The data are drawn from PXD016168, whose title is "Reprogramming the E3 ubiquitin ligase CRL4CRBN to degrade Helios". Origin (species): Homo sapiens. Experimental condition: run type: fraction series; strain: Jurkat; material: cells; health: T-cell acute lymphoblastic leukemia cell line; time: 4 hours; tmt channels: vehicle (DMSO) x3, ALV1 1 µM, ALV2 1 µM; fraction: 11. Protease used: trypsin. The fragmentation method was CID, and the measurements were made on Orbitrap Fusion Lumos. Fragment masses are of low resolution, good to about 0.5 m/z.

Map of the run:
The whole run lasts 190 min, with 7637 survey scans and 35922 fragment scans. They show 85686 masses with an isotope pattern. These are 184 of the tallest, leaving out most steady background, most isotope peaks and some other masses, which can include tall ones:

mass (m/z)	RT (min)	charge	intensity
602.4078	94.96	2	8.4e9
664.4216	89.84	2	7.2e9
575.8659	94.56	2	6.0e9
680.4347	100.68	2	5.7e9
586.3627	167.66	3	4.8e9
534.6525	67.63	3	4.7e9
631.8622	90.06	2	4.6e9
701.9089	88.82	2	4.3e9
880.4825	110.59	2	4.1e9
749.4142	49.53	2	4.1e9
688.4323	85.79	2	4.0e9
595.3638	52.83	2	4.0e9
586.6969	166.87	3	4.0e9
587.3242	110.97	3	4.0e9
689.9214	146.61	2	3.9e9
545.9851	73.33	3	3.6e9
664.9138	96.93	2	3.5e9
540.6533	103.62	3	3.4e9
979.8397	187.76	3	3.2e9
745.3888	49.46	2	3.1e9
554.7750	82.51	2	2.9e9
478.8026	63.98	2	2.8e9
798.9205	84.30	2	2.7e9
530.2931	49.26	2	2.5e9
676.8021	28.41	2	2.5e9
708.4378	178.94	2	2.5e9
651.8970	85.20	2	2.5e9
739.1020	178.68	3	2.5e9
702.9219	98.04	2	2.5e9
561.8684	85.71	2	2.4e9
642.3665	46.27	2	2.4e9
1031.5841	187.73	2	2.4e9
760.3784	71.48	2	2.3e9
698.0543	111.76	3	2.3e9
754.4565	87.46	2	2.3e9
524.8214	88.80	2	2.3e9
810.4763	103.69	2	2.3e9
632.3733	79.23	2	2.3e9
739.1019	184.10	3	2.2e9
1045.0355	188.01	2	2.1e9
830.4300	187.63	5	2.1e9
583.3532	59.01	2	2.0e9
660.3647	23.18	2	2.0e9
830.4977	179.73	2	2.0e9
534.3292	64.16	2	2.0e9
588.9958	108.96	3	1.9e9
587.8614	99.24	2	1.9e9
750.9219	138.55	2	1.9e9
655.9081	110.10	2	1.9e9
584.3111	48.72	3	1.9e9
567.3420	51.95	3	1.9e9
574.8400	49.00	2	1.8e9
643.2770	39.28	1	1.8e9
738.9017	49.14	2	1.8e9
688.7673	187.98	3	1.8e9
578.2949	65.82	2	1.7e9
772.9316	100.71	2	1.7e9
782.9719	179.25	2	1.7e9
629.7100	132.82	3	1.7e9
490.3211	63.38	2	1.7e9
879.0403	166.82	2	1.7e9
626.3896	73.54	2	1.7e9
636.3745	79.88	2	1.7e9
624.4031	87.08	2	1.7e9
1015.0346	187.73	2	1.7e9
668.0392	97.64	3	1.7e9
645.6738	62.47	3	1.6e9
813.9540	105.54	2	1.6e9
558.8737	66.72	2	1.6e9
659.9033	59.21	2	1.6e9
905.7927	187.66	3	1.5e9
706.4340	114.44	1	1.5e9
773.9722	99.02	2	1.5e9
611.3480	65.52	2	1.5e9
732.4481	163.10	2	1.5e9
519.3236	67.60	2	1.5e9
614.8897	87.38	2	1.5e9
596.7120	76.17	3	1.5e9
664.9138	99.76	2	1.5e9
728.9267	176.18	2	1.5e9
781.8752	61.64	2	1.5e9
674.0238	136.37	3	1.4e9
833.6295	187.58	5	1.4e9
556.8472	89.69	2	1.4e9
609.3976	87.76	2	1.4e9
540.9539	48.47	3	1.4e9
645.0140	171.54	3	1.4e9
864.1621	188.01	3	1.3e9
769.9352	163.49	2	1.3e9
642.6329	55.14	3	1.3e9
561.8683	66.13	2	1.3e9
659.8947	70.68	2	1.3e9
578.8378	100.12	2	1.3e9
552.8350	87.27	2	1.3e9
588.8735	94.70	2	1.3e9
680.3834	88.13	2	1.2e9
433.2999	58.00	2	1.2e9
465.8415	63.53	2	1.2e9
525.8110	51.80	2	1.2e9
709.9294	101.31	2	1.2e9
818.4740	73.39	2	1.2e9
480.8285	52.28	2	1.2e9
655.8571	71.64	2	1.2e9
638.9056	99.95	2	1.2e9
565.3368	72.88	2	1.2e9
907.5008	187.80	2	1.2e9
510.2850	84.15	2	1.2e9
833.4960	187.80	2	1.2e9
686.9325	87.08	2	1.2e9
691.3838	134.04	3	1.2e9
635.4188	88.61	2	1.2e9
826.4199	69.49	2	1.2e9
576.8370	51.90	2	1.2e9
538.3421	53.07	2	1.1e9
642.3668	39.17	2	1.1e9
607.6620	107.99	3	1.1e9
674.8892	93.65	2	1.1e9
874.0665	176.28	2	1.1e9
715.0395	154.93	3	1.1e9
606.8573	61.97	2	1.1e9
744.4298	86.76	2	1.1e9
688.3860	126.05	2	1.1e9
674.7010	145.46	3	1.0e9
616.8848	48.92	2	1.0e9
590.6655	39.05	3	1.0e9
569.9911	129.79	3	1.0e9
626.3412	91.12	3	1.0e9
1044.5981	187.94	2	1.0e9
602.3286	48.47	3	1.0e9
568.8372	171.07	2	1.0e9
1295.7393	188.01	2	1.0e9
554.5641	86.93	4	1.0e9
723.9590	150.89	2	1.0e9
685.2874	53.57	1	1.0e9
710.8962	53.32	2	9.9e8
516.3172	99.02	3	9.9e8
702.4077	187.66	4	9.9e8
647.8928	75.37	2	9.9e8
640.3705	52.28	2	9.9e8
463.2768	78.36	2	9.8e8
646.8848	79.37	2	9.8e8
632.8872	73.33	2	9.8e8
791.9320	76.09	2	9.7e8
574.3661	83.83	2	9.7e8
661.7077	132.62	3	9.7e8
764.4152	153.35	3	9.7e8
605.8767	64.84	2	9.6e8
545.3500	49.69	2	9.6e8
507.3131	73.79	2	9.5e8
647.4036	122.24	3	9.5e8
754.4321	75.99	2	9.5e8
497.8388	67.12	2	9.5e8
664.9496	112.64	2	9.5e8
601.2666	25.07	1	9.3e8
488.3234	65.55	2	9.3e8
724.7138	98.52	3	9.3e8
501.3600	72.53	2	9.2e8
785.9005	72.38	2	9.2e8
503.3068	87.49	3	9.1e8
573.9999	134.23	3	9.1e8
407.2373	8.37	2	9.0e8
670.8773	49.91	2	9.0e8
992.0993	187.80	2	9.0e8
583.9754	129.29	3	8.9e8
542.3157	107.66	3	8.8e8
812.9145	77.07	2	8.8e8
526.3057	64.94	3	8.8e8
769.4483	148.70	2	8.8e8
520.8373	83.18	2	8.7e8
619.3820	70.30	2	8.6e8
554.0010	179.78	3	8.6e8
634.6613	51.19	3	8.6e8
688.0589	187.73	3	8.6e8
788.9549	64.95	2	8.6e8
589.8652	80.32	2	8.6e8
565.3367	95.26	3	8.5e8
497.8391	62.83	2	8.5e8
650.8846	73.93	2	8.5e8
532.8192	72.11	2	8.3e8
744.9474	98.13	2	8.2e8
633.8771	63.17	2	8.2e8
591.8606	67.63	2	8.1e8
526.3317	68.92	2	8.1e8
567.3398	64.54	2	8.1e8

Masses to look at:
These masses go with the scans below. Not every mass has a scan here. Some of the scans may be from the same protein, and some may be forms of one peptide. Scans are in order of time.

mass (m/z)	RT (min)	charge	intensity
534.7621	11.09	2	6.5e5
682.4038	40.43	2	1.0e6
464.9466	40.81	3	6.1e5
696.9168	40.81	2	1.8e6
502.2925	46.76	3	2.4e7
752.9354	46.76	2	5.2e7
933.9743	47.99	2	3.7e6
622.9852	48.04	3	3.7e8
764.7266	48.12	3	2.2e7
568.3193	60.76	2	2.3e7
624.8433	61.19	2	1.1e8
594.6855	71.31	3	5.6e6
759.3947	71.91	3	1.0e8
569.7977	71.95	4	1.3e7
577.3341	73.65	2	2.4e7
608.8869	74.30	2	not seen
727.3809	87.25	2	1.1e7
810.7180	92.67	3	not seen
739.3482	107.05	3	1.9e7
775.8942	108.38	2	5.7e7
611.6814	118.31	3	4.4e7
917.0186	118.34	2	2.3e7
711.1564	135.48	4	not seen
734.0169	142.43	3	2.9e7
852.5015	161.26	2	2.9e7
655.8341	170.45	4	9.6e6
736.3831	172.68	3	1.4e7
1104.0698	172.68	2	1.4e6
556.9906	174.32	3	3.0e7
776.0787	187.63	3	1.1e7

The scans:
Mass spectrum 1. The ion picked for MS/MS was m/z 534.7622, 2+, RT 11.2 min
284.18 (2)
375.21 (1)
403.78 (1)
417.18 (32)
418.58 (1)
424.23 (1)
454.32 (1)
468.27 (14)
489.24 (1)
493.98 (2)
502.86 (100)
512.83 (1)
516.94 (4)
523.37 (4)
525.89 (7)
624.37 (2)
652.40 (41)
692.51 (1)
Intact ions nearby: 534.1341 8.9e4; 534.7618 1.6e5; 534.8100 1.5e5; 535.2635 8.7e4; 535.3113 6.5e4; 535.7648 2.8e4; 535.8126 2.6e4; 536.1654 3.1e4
Interpreted peaks:
- 417.18: y4
- 523.37: b3 +[TMT6plex]-GHV
- 652.40: b4 +E
- 468.27: b7^2 +PGE
- 525.89: precursor-H2O^2
Sequence: [TMT6plex]-GHVEPGED
Est. probability: 99%
Protein: Bis(5'-nucleosyl)-tetraphosphatase [asymmetrical] (NUDT2, P50583)

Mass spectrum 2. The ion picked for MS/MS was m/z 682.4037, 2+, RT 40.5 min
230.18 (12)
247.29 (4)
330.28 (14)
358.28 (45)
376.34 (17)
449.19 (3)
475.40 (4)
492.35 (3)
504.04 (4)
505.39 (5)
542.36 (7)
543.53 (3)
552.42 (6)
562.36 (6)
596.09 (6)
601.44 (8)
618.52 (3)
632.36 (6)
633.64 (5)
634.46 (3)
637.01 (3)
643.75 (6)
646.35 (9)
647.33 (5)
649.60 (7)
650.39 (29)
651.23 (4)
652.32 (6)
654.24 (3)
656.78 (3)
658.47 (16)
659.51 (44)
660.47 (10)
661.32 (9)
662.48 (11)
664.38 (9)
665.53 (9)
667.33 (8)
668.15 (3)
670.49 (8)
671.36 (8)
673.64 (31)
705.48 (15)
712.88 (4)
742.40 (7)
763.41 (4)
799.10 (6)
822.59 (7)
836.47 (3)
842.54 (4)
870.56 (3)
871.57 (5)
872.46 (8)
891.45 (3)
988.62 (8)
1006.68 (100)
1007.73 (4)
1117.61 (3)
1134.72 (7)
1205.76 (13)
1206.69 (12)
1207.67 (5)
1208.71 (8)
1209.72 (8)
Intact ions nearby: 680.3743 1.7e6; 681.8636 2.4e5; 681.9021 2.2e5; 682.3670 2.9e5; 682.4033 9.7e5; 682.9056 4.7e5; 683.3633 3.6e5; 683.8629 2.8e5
Interpreted peaks:
- 376.34: y1 +K[TMT6plex]
- 475.40: y2 +V
- 562.36: y3 +S
- 659.51: y4 +P
- 822.59: y5 +Y
- 1006.68: y7 +PS
- 504.04: y7^2
- 358.28: b1 +[TMT6plex]-Q
- 542.36: b3 +PS
- 705.48: b4 +Y
- 988.62: b7 +PSV
- 871.57: b6-H2O
- 872.46: b6-NH3
- 330.28: a1
- 673.64: precursor-H2O^2
- 543.53: b3 13C
- 660.47: y4 13C
- 1007.73: y7 13C
Sequence: [TMT6plex]-QPSYPSVK[TMT6plex]
Est. probability: 99%
Protein: MKI67 FHA domain-interacting nucleolar phosphoprotein (NIFK, Q9BYG3)

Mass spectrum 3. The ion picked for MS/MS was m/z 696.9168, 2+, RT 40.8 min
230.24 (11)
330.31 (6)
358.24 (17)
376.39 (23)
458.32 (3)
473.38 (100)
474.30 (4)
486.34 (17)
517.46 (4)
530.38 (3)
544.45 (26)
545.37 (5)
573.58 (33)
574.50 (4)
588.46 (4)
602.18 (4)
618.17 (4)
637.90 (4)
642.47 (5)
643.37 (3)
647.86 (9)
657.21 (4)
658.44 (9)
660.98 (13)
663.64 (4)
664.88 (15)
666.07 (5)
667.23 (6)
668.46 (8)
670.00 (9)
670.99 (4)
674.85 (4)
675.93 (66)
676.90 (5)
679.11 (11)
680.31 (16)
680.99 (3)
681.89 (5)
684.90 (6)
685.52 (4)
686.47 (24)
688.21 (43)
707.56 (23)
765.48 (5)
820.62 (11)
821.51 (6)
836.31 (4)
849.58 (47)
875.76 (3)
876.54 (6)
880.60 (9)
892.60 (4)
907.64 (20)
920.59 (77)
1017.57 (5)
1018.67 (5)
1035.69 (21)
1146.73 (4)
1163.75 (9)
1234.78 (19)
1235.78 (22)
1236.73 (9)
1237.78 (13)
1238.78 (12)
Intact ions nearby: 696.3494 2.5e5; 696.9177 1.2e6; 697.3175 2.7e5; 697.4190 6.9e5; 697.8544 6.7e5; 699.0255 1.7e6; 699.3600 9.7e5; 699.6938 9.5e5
Interpreted peaks:
- 376.39: y1 +K[TMT6plex]
- 473.38: y2 +P
- 544.45: y3 +A
- 707.56: y4 +Y
- 820.62: y5 +L
- 907.64: y6 +S
- 1035.69: y7 +Q
- 358.24: b1 +[TMT6plex]-Q
- 486.34: b2 +Q
- 573.58: b3 +S
- 686.47: b4 +L
- 849.58: b5 +Y
- 920.59: b6 +A
- 1017.57: b7 +P
- 668.46: b4-H2O
- 330.31: a1
- 458.32: a2
- 658.44: a4
- 892.60: a6
- 688.21: precursor-H2O^2
- 474.30: y2 13C
- 574.50: b3 13C
Sequence: [TMT6plex]-QQSLYAPK[TMT6plex]
Est. probability: 99%
Protein: Mediator of RNA polymerase II transcription subunit 26 (MED26, O95402)

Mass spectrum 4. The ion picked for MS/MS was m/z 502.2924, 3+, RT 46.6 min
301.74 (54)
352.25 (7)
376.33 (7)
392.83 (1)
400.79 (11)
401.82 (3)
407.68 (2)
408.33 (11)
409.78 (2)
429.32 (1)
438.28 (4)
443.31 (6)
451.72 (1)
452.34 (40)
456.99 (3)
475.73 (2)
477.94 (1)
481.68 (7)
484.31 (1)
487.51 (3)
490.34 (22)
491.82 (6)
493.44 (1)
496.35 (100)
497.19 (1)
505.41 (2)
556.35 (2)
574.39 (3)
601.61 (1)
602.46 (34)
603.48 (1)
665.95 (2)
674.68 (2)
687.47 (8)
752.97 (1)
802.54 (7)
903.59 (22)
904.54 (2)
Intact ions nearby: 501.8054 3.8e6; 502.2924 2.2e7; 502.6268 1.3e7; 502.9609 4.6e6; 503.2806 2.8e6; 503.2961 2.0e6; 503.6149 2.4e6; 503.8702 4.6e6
Interpreted peaks:
- 376.33: y1 +K[TMT6plex]
- 602.46: y3 +PE
- 301.74: y3^2
- 352.25: y4^2 +T
- 574.39: b4
- 687.47: b5 +L
- 802.54: b6 +D
- 903.59: b7 +T
- 452.34: b7^2
- 487.51: y2-H2O
- 400.79: y5-H2O^2
- 443.31: b7-H2O^2
- 491.82: b8-H2O^2
- 496.35: precursor-H2O^3
- 603.48: y3 13C
- 904.54: b7 13C
Sequence: [TMT6plex]-VSGTLDTPEK[TMT6plex]
Est. probability: 99%
Protein: MKI67 FHA domain-interacting nucleolar phosphoprotein (NIFK, Q9BYG3)

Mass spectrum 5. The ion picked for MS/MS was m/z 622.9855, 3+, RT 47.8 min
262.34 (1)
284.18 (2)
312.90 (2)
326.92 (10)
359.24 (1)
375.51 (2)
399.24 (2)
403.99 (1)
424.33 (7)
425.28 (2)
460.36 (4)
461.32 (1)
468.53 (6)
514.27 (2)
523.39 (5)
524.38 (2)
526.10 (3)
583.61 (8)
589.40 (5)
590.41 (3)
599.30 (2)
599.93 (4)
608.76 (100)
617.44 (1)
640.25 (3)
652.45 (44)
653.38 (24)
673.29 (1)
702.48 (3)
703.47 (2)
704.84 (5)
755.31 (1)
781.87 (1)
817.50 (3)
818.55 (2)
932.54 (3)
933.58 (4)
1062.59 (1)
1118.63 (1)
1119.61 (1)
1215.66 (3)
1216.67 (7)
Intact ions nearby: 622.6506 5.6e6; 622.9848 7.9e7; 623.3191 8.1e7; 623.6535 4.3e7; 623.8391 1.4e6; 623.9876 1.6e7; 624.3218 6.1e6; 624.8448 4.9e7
Compared with scan 1, this peptide measures about 798.42 Da heavier. Shared peaks include that scan's b3, b4 and b7^2. Shifted by that mass: scan 1's y4 to 1215.66 (y11 here).
Interpreted peaks:
- 460.36: y4
- 589.40: y5 +E
- 702.48: y6 +L
- 817.50: y7 +D
- 932.54: y8 +D
- 1118.63: y10 +GE
- 1215.66: y11 +P
- 608.76: y11^2
- 424.33: b2 +[TMT6plex]-GH
- 523.39: b3 +V
- 652.45: b4 +E
- 326.92: b4^2
- 375.51: b5^2 +P
- 468.53: b7^2 +GE
- 526.10: b8^2 +D
- 583.61: b9^2 +D
- 425.28: b2 13C
- 461.32: y4 13C
- 524.38: b3 13C
- 653.38: b4 13C
Sequence: [TMT6plex]-GHVEPGEDDLETALR
Est. probability: 99%
Protein: Bis(5'-nucleosyl)-tetraphosphatase [asymmetrical] (NUDT2, P50583)

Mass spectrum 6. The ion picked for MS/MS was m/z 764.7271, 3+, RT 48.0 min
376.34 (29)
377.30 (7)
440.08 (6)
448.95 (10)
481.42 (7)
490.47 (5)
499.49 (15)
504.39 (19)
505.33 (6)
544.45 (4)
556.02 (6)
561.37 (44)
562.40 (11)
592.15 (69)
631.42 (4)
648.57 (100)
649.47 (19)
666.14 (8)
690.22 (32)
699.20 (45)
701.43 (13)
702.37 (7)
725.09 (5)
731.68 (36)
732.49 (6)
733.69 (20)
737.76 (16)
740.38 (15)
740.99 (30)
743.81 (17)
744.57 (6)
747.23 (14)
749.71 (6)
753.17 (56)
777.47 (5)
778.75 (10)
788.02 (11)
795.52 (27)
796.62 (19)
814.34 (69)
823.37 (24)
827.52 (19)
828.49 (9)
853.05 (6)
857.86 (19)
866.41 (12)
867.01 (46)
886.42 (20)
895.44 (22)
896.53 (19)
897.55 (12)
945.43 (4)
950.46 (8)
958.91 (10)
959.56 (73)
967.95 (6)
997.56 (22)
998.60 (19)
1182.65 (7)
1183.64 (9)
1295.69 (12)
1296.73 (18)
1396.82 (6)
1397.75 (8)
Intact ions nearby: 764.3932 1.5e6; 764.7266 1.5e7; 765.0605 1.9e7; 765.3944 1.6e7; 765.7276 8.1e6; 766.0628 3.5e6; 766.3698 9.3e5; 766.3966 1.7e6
Interpreted peaks:
- 376.34: y1 +K[TMT6plex]
- 504.39: y2 +Q
- 561.37: y3 +G
- 795.52: y5 +M[Oxidation]S
- 896.53: y6 +T
- 448.95: y6^2
- 997.56: y7 +T
- 499.49: y7^2
- 556.02: y8^2 +I
- 733.69: y11^2 +PEE
- 827.52: b5
- 1182.65: b8 +PEE
- 592.15: b8^2
- 1295.69: b9 +I
- 1396.82: b10 +T
- 699.20: b10^2
- 749.71: b11^2 +T
- 823.37: b12^2 +M[Oxidation]
- 866.41: b13^2 +S
- 958.91: b15^2 +GQ
- 544.45: y3-NH3
- 631.42: y4-NH3
- 777.47: y5-H2O
- 740.38: b11-H2O^2
- 648.57: b9^2 or y4
- 377.30: y1 13C
- 505.33: y2 13C
- 562.40: y3 13C
- 828.49: b5 13C
- 897.55: y6 13C
Sequence: [TMT6plex]-HIMSEPEEITTM[Oxidation]SGQK[TMT6plex]
Est. probability: 99%
Protein: Cleavage and polyadenylation specificity factor subunit 3 (CPSF3, Q9UKF6)

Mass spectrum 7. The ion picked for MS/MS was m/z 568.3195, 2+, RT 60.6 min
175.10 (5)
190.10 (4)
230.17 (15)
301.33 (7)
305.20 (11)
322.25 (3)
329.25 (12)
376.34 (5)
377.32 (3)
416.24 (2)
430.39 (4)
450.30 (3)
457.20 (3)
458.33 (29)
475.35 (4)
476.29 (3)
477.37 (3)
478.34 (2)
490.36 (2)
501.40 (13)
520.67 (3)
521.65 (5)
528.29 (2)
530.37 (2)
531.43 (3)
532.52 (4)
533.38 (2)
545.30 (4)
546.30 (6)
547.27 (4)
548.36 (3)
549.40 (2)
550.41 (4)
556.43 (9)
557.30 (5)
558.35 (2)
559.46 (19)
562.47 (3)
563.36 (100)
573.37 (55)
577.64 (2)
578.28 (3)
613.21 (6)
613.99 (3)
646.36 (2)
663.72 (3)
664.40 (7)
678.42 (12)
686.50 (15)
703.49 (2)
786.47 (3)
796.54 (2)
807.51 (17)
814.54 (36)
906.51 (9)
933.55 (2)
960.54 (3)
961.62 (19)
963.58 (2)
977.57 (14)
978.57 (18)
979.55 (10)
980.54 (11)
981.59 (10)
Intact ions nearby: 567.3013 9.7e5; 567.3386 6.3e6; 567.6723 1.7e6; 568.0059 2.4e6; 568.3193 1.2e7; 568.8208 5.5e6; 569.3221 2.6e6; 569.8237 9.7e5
Interpreted peaks:
- 175.10: y1 +R
- 322.25: y2 +F
- 450.30: y3 +Q
- 563.36: y4 +L
- 678.42: y5 +D
- 807.51: y6 +E
- 329.25: b1 +[TMT6plex]-V
- 458.33: b2 +E
- 573.37: b3 +D
- 686.50: b4 +L
- 814.54: b5 +Q
- 961.62: b6 +F
- 305.20: y2-NH3
- 546.30: y4-NH3
- 796.54: b5-H2O
- 301.33: a1
- 430.39: a2
- 786.47: a5
- 933.55: a6
- 559.46: precursor-H2O^2
Sequence: [TMT6plex]-VEDLQFR
Est. probability: 99%
Protein: CAP-Gly domain-containing linker protein 1 (CLIP1, P30622) (or a close relative)

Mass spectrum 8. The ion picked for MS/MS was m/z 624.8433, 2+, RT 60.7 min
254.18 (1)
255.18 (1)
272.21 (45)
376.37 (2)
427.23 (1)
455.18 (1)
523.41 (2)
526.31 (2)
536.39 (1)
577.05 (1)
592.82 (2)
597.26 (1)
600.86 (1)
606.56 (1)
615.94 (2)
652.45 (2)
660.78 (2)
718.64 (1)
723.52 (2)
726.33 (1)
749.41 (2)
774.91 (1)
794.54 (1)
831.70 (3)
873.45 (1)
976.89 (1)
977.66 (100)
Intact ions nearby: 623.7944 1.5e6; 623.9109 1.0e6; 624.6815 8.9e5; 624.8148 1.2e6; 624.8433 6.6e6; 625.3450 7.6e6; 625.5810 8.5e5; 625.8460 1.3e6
Interpreted peaks: no ion series assigned
Sequence: unassigned

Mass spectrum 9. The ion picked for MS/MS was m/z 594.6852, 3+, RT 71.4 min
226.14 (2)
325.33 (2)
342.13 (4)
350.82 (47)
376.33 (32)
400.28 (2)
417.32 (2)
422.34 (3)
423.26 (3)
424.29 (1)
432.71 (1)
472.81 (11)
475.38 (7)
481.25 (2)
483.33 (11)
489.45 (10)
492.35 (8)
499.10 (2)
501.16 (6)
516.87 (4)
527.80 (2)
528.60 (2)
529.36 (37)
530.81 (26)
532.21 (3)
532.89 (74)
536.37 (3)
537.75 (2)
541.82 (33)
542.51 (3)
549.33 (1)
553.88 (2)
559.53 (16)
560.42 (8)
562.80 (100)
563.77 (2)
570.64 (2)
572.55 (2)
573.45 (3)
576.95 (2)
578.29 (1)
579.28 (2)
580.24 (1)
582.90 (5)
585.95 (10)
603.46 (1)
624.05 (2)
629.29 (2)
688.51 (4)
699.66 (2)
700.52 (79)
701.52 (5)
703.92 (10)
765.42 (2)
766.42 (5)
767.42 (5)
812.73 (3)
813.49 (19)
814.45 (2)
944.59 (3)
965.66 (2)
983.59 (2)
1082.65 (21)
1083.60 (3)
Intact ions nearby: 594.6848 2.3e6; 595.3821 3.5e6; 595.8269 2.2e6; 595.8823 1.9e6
Interpreted peaks:
- 376.33: y1 +K[TMT6plex]
- 475.38: y2 +V
- 700.52: y4 +PQ
- 350.82: y4^2
- 983.59: b7
- 492.35: b7^2
- 1082.65: b8 +V
- 541.82: b8^2
- 483.33: b7-H2O^2
- 532.89: b8-H2O^2
- 701.52: y4 13C
- 1083.60: b8 13C
Sequence: [TMT6plex]-EVPPTETVPQVK[TMT6plex]
Est. probability: 90%
Protein: REST corepressor 1 (RCOR1, Q9UKL0)

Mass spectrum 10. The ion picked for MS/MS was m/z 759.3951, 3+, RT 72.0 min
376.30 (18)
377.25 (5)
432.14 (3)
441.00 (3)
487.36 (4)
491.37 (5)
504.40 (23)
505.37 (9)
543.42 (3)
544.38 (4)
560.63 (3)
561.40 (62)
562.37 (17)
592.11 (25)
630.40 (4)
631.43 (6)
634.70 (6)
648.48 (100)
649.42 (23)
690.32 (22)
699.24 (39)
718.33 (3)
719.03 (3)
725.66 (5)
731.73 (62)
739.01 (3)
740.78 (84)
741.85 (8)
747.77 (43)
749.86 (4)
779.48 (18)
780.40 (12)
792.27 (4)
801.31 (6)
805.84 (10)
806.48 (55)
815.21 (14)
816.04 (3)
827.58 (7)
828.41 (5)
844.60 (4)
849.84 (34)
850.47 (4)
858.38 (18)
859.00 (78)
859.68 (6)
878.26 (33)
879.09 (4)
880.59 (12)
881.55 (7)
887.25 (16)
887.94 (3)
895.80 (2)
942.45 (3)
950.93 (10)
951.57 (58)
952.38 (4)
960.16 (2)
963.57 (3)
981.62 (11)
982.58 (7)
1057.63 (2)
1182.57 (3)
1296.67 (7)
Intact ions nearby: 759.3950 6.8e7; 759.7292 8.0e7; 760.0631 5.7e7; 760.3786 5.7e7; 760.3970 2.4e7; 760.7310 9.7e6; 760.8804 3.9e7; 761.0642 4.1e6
Relative to scan 6, the neutral mass is about 16.00 Da lighter. The peaks in common include that scan's b5, b8, b8^2, b10^2, y1, y2 and y3. Moved by the same mass, divided by the ion's charge: scan 6's b12^2 to 815.21, b13^2 to 858.38, b15^2 to 950.93, y5 to 779.48, y6 to 880.59.
Interpreted peaks:
- 376.30: y1 +K[TMT6plex]
- 504.40: y2 +Q
- 561.40: y3 +G
- 648.48: y4 +S
- 779.48: y5 +M
- 880.59: y6 +T
- 981.62: y7 +T
- 491.37: y7^2
- 725.66: y11^2
- 827.58: b5
- 1182.57: b8 +PEE
- 592.11: b8^2
- 699.24: b10^2 +IT
- 815.21: b12^2 +TM
- 858.38: b13^2 +S
- 887.25: b14^2 +G
- 950.93: b15^2 +Q
- 487.36: y2-NH3
- 543.42: y3-H2O
- 544.38: y3-NH3
- 630.40: y4-H2O
- 631.43: y4-NH3
- 963.57: y7-H2O
- 805.84: b12-H2O^2
- 878.26: b14-H2O^2
- 377.25: y1 13C
- 505.37: y2 13C
- 562.37: y3 13C
- 649.42: y4 13C
- 780.40: y5 13C
- 828.41: b5 13C
- 881.55: y6 13C
- 982.58: y7 13C
Sequence: [TMT6plex]-HIMSEPEEITTMSGQK[TMT6plex]
Est. probability: 99%
Protein: Cleavage and polyadenylation specificity factor subunit 3 (CPSF3, Q9UKF6)

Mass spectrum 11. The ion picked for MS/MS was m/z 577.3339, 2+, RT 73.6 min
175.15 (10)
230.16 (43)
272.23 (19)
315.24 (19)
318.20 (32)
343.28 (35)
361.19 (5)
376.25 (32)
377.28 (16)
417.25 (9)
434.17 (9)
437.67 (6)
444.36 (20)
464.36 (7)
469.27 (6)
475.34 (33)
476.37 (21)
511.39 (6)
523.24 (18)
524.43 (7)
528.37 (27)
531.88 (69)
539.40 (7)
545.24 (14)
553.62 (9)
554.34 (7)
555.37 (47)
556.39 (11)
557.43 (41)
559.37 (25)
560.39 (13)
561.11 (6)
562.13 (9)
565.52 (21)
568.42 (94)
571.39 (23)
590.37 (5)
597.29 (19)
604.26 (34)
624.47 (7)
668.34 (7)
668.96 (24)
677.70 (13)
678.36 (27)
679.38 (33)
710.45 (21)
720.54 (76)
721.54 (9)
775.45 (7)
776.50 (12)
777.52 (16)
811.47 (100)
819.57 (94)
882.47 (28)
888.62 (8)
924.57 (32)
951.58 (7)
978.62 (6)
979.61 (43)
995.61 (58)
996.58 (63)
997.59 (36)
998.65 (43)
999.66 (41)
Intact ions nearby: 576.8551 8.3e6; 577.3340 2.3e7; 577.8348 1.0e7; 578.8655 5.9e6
Interpreted peaks:
- 175.15: y1 +R
- 434.17: y3 +VC[Carbamidomethyl]
- 597.29: y4 +Y
- 710.45: y5 +I
- 811.47: y6 +T
- 343.28: b1 +[TMT6plex]-L
- 444.36: b2 +T
- 557.43: b3 +I
- 720.54: b4 +Y
- 819.57: b5 +V
- 979.61: b6 +C[Carbamidomethyl]
- 417.25: y3-NH3
- 539.40: b3-H2O
- 315.24: a1
- 951.58: a6
- 568.42: precursor-H2O^2
- 721.54: b4 13C
Sequence: [TMT6plex]-LTIYVC[Carbamidomethyl]R
Est. probability: 99%
Protein: Upstream-binding protein 1 (UBP1, Q9NZI7)

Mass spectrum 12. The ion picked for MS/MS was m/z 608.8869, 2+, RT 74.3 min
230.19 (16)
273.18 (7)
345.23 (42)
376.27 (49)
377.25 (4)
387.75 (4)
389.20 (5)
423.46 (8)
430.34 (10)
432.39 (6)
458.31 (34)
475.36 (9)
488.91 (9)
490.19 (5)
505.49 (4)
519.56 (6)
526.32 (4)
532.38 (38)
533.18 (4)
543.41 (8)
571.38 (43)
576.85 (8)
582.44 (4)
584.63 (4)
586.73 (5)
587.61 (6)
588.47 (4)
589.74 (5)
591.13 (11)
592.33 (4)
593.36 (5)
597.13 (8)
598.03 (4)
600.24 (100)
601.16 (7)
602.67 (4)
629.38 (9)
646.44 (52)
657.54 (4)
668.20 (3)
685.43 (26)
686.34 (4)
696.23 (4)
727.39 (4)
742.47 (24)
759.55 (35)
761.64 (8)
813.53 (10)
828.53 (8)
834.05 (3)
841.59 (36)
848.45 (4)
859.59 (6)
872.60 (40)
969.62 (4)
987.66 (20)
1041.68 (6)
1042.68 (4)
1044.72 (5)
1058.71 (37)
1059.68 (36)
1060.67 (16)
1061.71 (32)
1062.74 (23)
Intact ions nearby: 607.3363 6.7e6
Interpreted peaks:
- 376.27: y1 +K[TMT6plex]
- 475.36: y2 +V
- 532.38: y3 +G
- 646.44: y4 +N
- 759.55: y5 +L
- 872.60: y6 +L
- 345.23: b1 +[TMT6plex]-D
- 458.31: b2 +L
- 571.38: b3 +L
- 685.43: b4 +N
- 742.47: b5 +G
- 841.59: b6 +V
- 629.38: y4-NH3
- 430.34: a2
- 543.41: a3
- 813.53: a6
- 600.24: precursor-H2O^2
- 377.25: y1 13C
- 686.34: b4 13C
Sequence: [TMT6plex]-DLLNGVK[TMT6plex]
Est. probability: 99%
Protein: CCA tRNA nucleotidyltransferase 1, mitochondrial (TRNT1, Q96Q11) (or a close relative)

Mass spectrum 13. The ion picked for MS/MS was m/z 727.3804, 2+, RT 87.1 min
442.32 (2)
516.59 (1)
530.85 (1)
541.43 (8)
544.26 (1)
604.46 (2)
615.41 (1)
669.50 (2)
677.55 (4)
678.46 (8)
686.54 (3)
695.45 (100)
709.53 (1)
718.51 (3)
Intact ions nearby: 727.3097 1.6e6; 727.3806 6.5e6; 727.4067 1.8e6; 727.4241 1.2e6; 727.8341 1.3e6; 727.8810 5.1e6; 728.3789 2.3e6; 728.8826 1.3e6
Interpreted peaks:
- 718.51: precursor-H2O^2
Sequence: [TMT6plex]-TNVALM[Oxidation]C[Carbamidomethyl]MLR
Est. probability: 30%
Next best: [TMT6plex]-TNVALMC[Carbamidomethyl]M[Oxidation]LR (prob. 30%)
Protein: U5 small nuclear ribonucleoprotein 200 kDa helicase (SNRNP200, O75643), if the peptide is right

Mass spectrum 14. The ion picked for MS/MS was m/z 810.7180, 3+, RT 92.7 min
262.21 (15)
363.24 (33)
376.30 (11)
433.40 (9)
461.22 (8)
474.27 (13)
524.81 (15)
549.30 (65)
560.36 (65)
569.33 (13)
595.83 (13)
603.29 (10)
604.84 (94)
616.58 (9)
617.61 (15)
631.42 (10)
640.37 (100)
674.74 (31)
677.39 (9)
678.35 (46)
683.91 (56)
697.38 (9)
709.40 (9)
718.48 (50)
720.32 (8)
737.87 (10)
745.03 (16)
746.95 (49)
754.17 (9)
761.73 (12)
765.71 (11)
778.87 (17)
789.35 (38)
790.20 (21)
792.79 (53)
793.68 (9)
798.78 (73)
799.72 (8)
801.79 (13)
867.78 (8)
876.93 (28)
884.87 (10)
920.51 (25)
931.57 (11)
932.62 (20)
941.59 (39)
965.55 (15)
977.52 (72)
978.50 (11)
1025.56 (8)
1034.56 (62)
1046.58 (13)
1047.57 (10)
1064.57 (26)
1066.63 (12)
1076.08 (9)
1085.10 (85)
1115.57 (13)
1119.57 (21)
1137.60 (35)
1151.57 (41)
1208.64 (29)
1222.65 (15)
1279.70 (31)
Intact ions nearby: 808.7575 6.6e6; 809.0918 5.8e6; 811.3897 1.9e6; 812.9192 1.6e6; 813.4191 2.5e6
Interpreted peaks:
- 262.21: y2 +SR
- 363.24: y3 +T
- 549.30: y4 +W
- 678.35: y5 +E
- 920.51: y7 +LE
- 977.52: y8 +G
- 1064.57: y9 +S
- 1151.57: y10 +S
- 1222.65: y11 +A
- 560.36: b4
- 720.32: b5 +C[Carbamidomethyl]
- 965.55: b8 +SSA
- 1066.63: b9 +T
- 1137.60: b10 +A
- 1208.64: b11 +A
- 604.84: b11^2
- 1279.70: b12 +A
- 640.37: b12^2
- 683.91: b13^2 +S
- 876.93: b17^2
- 941.59: b18^2 +E
- 1034.56: b19^2 +W
- 1085.10: b20^2 +T
- 595.83: b11-H2O^2
- 631.42: b12-H2O^2
- 718.48: b14-H2O^2
- 746.95: b15-H2O^2
- 932.62: b18-H2O^2
- 1025.56: b19-H2O^2
- 1076.08: b20-H2O^2
- 1119.57: b10-H2O or b21-H2O^2
- 978.50: y8 13C
Sequence: [TMT6plex]-ASATC[Carbamidomethyl]SSATAAASSGLEEWTSR
Est. probability: 99%
Protein: OTU domain-containing protein 5 (OTUD5, Q96G74)

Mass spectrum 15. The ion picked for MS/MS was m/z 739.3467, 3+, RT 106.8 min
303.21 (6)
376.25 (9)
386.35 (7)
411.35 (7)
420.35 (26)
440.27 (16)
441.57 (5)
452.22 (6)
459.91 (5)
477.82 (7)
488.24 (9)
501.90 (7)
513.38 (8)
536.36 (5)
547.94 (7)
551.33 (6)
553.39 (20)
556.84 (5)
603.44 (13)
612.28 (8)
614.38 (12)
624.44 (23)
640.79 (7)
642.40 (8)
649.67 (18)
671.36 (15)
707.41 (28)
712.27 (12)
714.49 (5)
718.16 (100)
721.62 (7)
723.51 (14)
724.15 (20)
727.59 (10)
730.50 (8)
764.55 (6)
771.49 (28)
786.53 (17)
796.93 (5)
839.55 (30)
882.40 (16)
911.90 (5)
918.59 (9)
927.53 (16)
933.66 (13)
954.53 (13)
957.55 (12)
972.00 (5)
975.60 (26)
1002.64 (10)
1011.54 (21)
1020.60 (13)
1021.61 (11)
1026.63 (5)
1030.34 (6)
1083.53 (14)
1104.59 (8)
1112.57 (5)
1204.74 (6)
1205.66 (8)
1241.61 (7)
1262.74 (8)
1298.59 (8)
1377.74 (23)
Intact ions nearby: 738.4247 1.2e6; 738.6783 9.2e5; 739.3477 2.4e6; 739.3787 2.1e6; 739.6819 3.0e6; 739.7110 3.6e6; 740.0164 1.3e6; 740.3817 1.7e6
Interpreted peaks:
- 303.21: y2 +QR
- 440.27: y3 +H
- 553.39: y4 +L
- 624.44: y5 +A
- 771.49: y6 +F
- 386.35: y6^2
- 918.59: y7 +F
- 459.91: y7^2
- 975.60: y8 +G
- 488.24: y8^2
- 1104.59: y9 +E
- 1205.66: y10 +T
- 603.44: y10^2
- 882.40: b5
- 1011.54: b6 +E
- 1112.57: b7 +T
- 556.84: b7^2
- 1241.61: b8 +E
- 1298.59: b9 +G
- 723.51: b10^2 +F
- 957.55: b14^2
- 536.36: y4-NH3
- 927.53: y15-H2O^2
- 612.28: b8-H2O^2
- 640.79: b9-H2O^2
- 714.49: b10-H2O^2
- 707.41: a4
Sequence: [TMT6plex]-DM[Oxidation]NEFETEGFFALHQR
Est. probability: 99%
Protein: Protein kinase C theta type (PRKCQ, Q04759)

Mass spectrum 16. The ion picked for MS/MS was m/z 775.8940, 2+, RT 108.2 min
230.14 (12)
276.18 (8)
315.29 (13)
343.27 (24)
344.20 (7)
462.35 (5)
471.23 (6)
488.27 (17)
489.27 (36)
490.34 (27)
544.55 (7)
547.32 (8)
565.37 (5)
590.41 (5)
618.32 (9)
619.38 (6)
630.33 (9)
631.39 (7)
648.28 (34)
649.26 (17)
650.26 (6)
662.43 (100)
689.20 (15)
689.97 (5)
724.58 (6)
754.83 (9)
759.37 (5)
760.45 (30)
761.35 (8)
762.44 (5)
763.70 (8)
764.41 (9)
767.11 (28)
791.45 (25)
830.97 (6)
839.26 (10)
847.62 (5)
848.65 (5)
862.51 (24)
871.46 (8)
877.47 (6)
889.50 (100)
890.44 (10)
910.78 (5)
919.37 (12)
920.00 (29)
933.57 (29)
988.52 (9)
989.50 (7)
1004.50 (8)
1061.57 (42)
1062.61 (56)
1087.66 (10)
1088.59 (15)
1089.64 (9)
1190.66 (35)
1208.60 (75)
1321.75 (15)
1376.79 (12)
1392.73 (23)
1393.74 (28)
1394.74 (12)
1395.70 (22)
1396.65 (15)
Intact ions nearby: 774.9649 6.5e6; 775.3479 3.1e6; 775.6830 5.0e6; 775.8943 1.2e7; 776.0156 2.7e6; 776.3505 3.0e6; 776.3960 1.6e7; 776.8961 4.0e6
Interpreted peaks:
- 489.27: y3 +QWR
- 618.32: y4 +E
- 760.45: y6 +AA
- 889.50: y7 +E
- 1004.50: y8 +D
- 1061.57: y9 +G
- 1208.60: y10 +F
- 343.27: b1 +[TMT6plex]-L
- 490.34: b2 +F
- 547.32: b3 +G
- 662.43: b4 +D
- 791.45: b5 +E
- 862.51: b6 +A
- 933.57: b7 +A
- 1062.61: b8 +E
- 1190.66: b9 +Q
- 1376.79: b10 +W
- 471.23: y3-H2O
- 871.46: y7-H2O
- 315.29: a1
- 462.35: a2
- 767.11: precursor-H2O^2
- 761.35: y6 13C
- 890.44: y7 13C
Sequence: [TMT6plex]-LFGDEAAEQWR
Est. probability: 99%
Protein: Peroxisomal leader peptide-processing protease (TYSND1, Q2T9J0)

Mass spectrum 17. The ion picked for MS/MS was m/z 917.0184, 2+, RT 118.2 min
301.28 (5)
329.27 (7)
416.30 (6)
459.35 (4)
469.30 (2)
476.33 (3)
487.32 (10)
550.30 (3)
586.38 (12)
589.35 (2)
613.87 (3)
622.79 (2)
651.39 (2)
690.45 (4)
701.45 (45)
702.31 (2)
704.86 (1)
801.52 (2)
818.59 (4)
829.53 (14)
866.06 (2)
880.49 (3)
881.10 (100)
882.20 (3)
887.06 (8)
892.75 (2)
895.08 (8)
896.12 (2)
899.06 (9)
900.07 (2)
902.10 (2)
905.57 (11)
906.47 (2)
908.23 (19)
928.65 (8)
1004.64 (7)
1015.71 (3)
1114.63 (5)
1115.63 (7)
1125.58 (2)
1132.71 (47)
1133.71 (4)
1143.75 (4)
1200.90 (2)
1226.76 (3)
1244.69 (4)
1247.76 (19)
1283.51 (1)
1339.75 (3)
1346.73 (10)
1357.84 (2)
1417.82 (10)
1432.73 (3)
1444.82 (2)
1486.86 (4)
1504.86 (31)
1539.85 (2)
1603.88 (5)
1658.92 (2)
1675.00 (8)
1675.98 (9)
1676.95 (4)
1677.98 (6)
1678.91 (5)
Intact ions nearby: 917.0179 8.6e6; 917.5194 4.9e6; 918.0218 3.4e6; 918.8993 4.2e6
Interpreted peaks:
- 476.33: y4
- 589.35: y5 +I
- 690.45: y6 +T
- 818.59: y7 +Q
- 905.57: y8 +S
- 1004.64: y9 +V
- 1132.71: y10 +Q
- 1247.76: y11 +D
- 1346.73: y12 +V
- 1417.82: y13 +A
- 1504.86: y14 +S
- 329.27: b1 +[TMT6plex]-V
- 416.30: b2 +S
- 487.32: b3 +A
- 586.38: b4 +V
- 701.45: b5 +D
- 829.53: b6 +Q
- 928.65: b7 +V
- 1015.71: b8 +S
- 1143.75: b9 +Q
- 1244.69: b10 +T
- 1357.84: b11 +I
- 1444.82: b12 +S
- 1658.92: b14 +LT
- 1114.63: y10-H2O
- 1486.86: y14-H2O
- 469.30: b3-H2O
- 1125.58: b9-H2O
- 1226.76: b10-H2O
- 1339.75: b11-H2O
- 1539.85: b13-H2O
- 301.28: a1
- 908.23: precursor-H2O^2
- 702.31: b5 13C
- 906.47: y8 13C
- 1133.71: y10 13C
Sequence: [TMT6plex]-VSAVDQVSQTISLTR
Est. probability: 99%
Protein: Enhancer of mRNA-decapping protein 3 (EDC3, Q96F86)

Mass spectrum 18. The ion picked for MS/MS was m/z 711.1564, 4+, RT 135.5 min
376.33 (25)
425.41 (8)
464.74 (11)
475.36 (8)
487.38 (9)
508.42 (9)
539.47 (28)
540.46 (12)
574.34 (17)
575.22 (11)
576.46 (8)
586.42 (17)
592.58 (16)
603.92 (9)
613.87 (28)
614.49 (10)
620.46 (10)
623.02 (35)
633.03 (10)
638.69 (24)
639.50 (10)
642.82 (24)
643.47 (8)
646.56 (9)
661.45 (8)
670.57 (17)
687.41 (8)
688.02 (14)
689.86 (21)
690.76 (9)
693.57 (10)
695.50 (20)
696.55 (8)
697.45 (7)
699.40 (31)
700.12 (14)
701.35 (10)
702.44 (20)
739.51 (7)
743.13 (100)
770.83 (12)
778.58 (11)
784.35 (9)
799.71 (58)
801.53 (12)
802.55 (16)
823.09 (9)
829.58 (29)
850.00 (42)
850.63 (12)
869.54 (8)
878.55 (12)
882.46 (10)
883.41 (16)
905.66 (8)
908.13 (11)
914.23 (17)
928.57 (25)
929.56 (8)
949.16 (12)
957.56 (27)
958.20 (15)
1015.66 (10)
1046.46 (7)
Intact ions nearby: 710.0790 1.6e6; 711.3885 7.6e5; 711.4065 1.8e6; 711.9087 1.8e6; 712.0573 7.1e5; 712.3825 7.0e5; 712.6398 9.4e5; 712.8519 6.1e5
Compared with scan 17, the neutral mass is about 1008.57 Da heavier. The peaks in common include scan 17's b3, b4, b6, b7 and b8.
Interpreted peaks:
- 376.33: y1 +K[TMT6plex]
- 475.36: y2 +V
- 646.56: y4 +NG
- 699.40: y10^2
- 743.13: y11^2 +S
- 799.71: y12^2 +I
- 850.00: y13^2 +T
- 914.23: y14^2 +Q
- 957.56: y15^2 +S
- 487.38: b3 +[TMT6plex]-VSA
- 586.42: b4 +V
- 829.58: b6 +DQ
- 928.57: b7 +V
- 1015.66: b8 +S
- 623.02: b10^2 +QT
- 908.13: b15^2
- 929.56: b7 13C
Sequence: [TMT6plex]-VSAVDQVSQTISLTRPFHNGVK[TMT6plex]
Est. probability: 99%
Protein: Enhancer of mRNA-decapping protein 3 (EDC3, Q96F86)

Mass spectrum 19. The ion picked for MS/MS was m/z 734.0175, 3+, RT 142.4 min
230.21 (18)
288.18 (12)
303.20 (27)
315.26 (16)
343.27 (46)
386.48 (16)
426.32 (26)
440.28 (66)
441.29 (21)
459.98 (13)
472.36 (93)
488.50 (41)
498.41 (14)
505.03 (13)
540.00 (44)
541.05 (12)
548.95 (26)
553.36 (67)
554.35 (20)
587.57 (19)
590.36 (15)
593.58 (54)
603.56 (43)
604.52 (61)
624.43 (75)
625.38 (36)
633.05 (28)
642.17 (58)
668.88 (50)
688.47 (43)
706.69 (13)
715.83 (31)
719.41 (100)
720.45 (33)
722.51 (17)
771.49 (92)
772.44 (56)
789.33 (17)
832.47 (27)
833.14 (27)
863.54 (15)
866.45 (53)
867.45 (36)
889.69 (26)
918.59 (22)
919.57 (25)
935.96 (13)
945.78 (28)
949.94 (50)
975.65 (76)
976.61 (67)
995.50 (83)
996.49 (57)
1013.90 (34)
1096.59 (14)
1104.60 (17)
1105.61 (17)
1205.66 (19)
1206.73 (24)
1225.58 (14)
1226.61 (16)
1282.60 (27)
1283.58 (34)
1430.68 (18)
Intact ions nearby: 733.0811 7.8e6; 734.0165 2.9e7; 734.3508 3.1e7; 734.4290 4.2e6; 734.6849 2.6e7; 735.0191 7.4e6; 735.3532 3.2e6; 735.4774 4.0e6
Against scan 15, the neutral mass is about 15.99 Da lighter. Shared peaks include that scan's y6^2, y7, y7^2, y8, y8^2, y9, y10 and y10^2. Moved by the same mass, divided by the ion's charge: scan 15's b5 to 866.45, b6 to 995.50, b7 to 1096.59, b7^2 to 548.95, b8 to 1225.58.
Interpreted peaks:
- 303.20: y2 +QR
- 440.28: y3 +H
- 553.36: y4 +L
- 624.43: y5 +A
- 771.49: y6 +F
- 386.48: y6^2
- 918.59: y7 +F
- 459.98: y7^2
- 975.65: y8 +G
- 488.50: y8^2
- 1104.60: y9 +E
- 1205.66: y10 +T
- 603.56: y10^2
- 590.36: b3 +[TMT6plex]-DMN
- 719.41: b4 +E
- 866.45: b5 +F
- 995.50: b6 +E
- 498.41: b6^2
- 1096.59: b7 +T
- 548.95: b7^2
- 1225.58: b8 +E
- 1282.60: b9 +G
- 642.17: b9^2
- 789.33: b11^2 +FF
- 1013.90: b15^2
- 919.57: y15-H2O^2
- 604.52: b8-H2O^2
- 633.05: b9-H2O^2
- 441.29: y3 13C
- 554.35: y4 13C
- 625.38: y5 13C
- 720.45: b4 13C
- 772.44: y6 13C
- 867.45: b5 13C
- 996.49: b6 13C
Sequence: [TMT6plex]-DMNEFETEGFFALHQR
Est. probability: 99%
Protein: Protein kinase C theta type (PRKCQ, Q04759)

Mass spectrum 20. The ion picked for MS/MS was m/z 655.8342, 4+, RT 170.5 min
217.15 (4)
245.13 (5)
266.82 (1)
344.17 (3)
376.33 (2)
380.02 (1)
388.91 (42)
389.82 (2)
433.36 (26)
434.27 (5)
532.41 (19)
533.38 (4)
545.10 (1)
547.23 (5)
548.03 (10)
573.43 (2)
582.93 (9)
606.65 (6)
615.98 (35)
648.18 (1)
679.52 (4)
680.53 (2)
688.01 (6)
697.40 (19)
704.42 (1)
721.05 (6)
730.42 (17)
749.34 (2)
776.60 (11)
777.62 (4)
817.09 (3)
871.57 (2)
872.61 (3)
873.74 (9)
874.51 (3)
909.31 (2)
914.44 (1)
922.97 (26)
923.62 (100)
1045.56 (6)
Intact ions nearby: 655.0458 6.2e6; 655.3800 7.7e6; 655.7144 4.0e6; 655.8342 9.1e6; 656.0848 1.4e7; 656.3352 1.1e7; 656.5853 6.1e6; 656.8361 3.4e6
Interpreted peaks:
- 376.33: y1 +K[TMT6plex]
- 433.36: y2 +G
- 217.15: y2^2
- 532.41: y3 +V
- 679.52: y4 +F
- 388.91: y5^2 +P
- 573.43: b3 +[TMT6plex]-DID
- 704.42: b4 +M
- 817.09: b11^2
- 873.74: b12^2 +L
- 582.93: b12^3
- 922.97: b13^2 +V
- 615.98: b13^3
- 697.40: b15^3 +PF
- 730.42: b16^3 +V
- 776.60: y5 or y11^2
- 434.27: y2 13C
- 533.38: y3 13C
- 680.53: y4 13C
Sequence: [TMT6plex]-DIDMFSMC[Carbamidomethyl]EHHLVPFVGK[TMT6plex]
Est. probability: 99%
Protein: GTP cyclohydrolase 1 (GCH1, P30793)

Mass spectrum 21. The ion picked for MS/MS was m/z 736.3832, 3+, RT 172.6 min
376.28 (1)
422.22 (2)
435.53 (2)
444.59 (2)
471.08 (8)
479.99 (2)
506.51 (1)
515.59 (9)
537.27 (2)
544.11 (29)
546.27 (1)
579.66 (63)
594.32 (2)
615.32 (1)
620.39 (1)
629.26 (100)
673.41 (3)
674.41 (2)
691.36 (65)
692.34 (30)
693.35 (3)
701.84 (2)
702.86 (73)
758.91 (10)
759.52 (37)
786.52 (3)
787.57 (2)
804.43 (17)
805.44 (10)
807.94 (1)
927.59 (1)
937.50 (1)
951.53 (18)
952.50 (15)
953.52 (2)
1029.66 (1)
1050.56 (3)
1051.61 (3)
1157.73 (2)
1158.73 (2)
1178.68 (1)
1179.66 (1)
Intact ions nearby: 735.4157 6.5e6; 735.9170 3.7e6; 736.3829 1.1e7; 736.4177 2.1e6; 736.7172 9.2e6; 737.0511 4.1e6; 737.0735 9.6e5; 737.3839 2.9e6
Interpreted peaks:
- 691.36: y6
- 804.43: y7 +L
- 951.53: y8 +F
- 1050.56: y9 +V
- 673.41: b5
- 786.52: b6 +L
- 479.99: b8^2 +TA
- 515.59: b9^2 +A
- 544.11: b10^2 +G
- 1157.73: b11 +A
- 579.66: b11^2
- 629.26: b12^2 +V
- 758.91: b14^2 or y15-H2O^2
- 674.41: b5 13C
- 692.34: y6 13C
- 787.57: b6 13C
- 805.44: y7 13C
Sequence: [TMT6plex]-AGSEVLTAAGAVFLPGDSC[Carbamidomethyl]R
Est. probability: 99%
Protein: Peroxisomal leader peptide-processing protease (TYSND1, Q2T9J0)

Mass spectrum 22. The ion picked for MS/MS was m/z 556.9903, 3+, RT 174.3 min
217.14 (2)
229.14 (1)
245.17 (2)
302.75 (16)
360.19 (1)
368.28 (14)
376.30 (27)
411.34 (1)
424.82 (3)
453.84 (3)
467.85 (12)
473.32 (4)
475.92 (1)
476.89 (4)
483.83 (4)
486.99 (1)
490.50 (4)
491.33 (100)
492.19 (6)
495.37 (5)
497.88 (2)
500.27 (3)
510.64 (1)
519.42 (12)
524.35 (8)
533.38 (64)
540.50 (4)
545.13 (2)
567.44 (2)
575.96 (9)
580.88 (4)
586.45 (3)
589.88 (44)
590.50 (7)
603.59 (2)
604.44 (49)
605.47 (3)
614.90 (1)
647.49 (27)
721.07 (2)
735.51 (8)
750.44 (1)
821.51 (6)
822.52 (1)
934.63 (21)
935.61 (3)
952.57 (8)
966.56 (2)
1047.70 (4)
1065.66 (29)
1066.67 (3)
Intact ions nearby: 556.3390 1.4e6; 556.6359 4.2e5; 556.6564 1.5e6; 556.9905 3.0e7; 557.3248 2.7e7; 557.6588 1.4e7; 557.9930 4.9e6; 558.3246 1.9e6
Interpreted peaks:
- 376.30: y1 +K[TMT6plex]
- 491.33: y2 +D
- 604.44: y3 +L
- 302.75: y3^2
- 735.51: y4 +M
- 368.28: y4^2
- 424.82: y5^2 +L
- 721.07: y11^2
- 519.42: y12^3 +D
- 229.14: b2 +LD
- 750.44: b7
- 821.51: b8 +A
- 934.63: b9 +L
- 467.85: b9^2
- 1065.66: b10 +M
- 533.38: b10^2
- 589.88: b11^2 +L
- 647.49: b12^2 +D
- 473.32: y2-H2O
- 586.45: y3-H2O
- 1047.70: b10-H2O
- 524.35: b10-H2O^2
- 580.88: b11-H2O^2
- 492.19: y2 13C
- 605.47: y3 13C
- 822.52: b8 13C
- 935.61: b9 13C
- 1066.67: b10 13C
Sequence: LDLVHTAALMLDK[TMT6plex]
Est. probability: 99%
Protein: U5 small nuclear ribonucleoprotein 200 kDa helicase (SNRNP200, O75643)

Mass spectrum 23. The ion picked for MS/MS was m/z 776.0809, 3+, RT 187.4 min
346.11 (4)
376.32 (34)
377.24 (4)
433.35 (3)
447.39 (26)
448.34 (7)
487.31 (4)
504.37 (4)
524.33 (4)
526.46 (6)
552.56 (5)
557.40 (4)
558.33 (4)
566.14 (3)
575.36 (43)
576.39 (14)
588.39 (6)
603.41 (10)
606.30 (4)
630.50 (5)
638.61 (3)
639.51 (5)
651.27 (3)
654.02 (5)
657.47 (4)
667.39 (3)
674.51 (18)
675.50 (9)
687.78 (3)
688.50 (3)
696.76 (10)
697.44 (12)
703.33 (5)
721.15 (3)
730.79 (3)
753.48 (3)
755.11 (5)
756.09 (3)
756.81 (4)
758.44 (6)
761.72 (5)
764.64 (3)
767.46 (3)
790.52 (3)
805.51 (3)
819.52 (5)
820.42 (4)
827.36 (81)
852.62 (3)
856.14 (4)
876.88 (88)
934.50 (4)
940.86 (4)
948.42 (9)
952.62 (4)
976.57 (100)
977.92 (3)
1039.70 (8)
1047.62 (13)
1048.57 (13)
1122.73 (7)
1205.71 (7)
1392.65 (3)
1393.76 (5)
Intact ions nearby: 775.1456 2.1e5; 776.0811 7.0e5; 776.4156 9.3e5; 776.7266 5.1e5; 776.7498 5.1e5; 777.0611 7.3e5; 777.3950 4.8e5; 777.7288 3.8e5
Interpreted peaks:
- 376.32: y1 +K[TMT6plex]
- 447.39: y2 +A
- 575.36: y3 +Q
- 674.51: y4 +V
- 819.52: b5
- 934.50: b6 +D
- 1047.62: b7 +I
- 639.51: b9^2 +TE
- 1392.65: b10 +D
- 827.36: b12^2 +FL
- 876.88: b13^2 +V
- 557.40: y3-H2O
- 657.47: y4-NH3
- 696.76: b10^2 or y10^2
- 377.24: y1 13C
- 448.34: y2 13C
- 576.39: y3 13C
- 675.50: y4 13C
Sequence: [TMT6plex]-EVDM[Oxidation]VDITEDFLVQAK[TMT6plex]
Est. probability: 99%
Protein: N-terminal Xaa-Pro-Lys N-methyltransferase 1 (NTMT1, Q9BV86)

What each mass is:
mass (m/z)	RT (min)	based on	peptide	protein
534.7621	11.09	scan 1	[TMT6plex]-GHVEPGED	NUDT2
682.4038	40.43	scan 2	[TMT6plex]-QPSYPSVK[TMT6plex]	NIFK
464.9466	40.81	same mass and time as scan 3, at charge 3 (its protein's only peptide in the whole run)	[TMT6plex]-QQSLYAPK[TMT6plex]	MED26 (rests on one peptide)
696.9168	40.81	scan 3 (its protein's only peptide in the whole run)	[TMT6plex]-QQSLYAPK[TMT6plex]	MED26 (rests on one peptide)
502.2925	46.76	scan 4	[TMT6plex]-VSGTLDTPEK[TMT6plex]	NIFK
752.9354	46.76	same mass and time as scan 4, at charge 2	[TMT6plex]-VSGTLDTPEK[TMT6plex]	NIFK
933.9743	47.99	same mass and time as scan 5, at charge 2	[TMT6plex]-GHVEPGEDDLETALR	NUDT2
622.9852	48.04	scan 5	[TMT6plex]-GHVEPGEDDLETALR	NUDT2
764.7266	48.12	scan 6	[TMT6plex]-HIMSEPEEITTM[Oxidation]SGQK[TMT6plex]	CPSF3
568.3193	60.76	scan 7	[TMT6plex]-VEDLQFR	CLIP1 (or a close relative)
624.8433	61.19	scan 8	unknown	-
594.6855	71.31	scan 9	[TMT6plex]-EVPPTETVPQVK[TMT6plex]	RCOR1
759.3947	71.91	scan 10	[TMT6plex]-HIMSEPEEITTMSGQK[TMT6plex]	CPSF3
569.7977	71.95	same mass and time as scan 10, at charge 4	[TMT6plex]-HIMSEPEEITTMSGQK[TMT6plex]	CPSF3
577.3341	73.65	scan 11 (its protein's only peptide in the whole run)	[TMT6plex]-LTIYVC[Carbamidomethyl]R	UBP1 (rests on one peptide)
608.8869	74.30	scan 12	[TMT6plex]-DLLNGVK[TMT6plex]	TRNT1 (or a close relative)
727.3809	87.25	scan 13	[TMT6plex]-TNVALM[Oxidation]C[Carbamidomethyl]MLR (only a guess)	SNRNP200, if the peptide is right
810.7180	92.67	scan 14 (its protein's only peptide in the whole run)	[TMT6plex]-ASATC[Carbamidomethyl]SSATAAASSGLEEWTSR	OTUD5 (rests on one peptide)
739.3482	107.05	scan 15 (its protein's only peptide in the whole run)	[TMT6plex]-DM[Oxidation]NEFETEGFFALHQR	PRKCQ (rests on one peptide)
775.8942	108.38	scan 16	[TMT6plex]-LFGDEAAEQWR	TYSND1
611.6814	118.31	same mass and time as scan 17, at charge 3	[TMT6plex]-VSAVDQVSQTISLTR	EDC3
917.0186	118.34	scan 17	[TMT6plex]-VSAVDQVSQTISLTR	EDC3
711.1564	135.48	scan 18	[TMT6plex]-VSAVDQVSQTISLTRPFHNGVK[TMT6plex]	EDC3
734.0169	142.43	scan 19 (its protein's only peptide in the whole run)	[TMT6plex]-DMNEFETEGFFALHQR	PRKCQ (rests on one peptide)
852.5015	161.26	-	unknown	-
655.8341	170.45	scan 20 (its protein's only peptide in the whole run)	[TMT6plex]-DIDMFSMC[Carbamidomethyl]EHHLVPFVGK[TMT6plex]	GCH1 (rests on one peptide)
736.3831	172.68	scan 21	[TMT6plex]-AGSEVLTAAGAVFLPGDSC[Carbamidomethyl]R	TYSND1
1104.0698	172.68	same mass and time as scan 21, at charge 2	[TMT6plex]-AGSEVLTAAGAVFLPGDSC[Carbamidomethyl]R	TYSND1
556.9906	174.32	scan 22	LDLVHTAALMLDK[TMT6plex]	SNRNP200
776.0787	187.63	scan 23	[TMT6plex]-EVDM[Oxidation]VDITEDFLVQAK[TMT6plex]	NTMT1

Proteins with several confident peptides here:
- Scans 1 and 5: 2 peptides of Bis(5'-nucleosyl)-tetraphosphatase [asymmetrical] (NUDT2, P50583). These scans cover residues 43-57 of its 147 residues.
- Scans 2 and 4: 2 peptides of MKI67 FHA domain-interacting nucleolar phosphoprotein (NIFK, Q9BYG3). These scans cover residues 140-147 and 217-226 of its 293 residues.
- Scans 16 and 21: 2 peptides of Peroxisomal leader peptide-processing protease (TYSND1, Q2T9J0). These scans cover residues 59-78 and 150-160 of its 566 residues.
- Scans 17 and 18: 2 peptides of Enhancer of mRNA-decapping protein 3 (EDC3, Q96F86). These scans cover residues 25-46 of its 508 residues.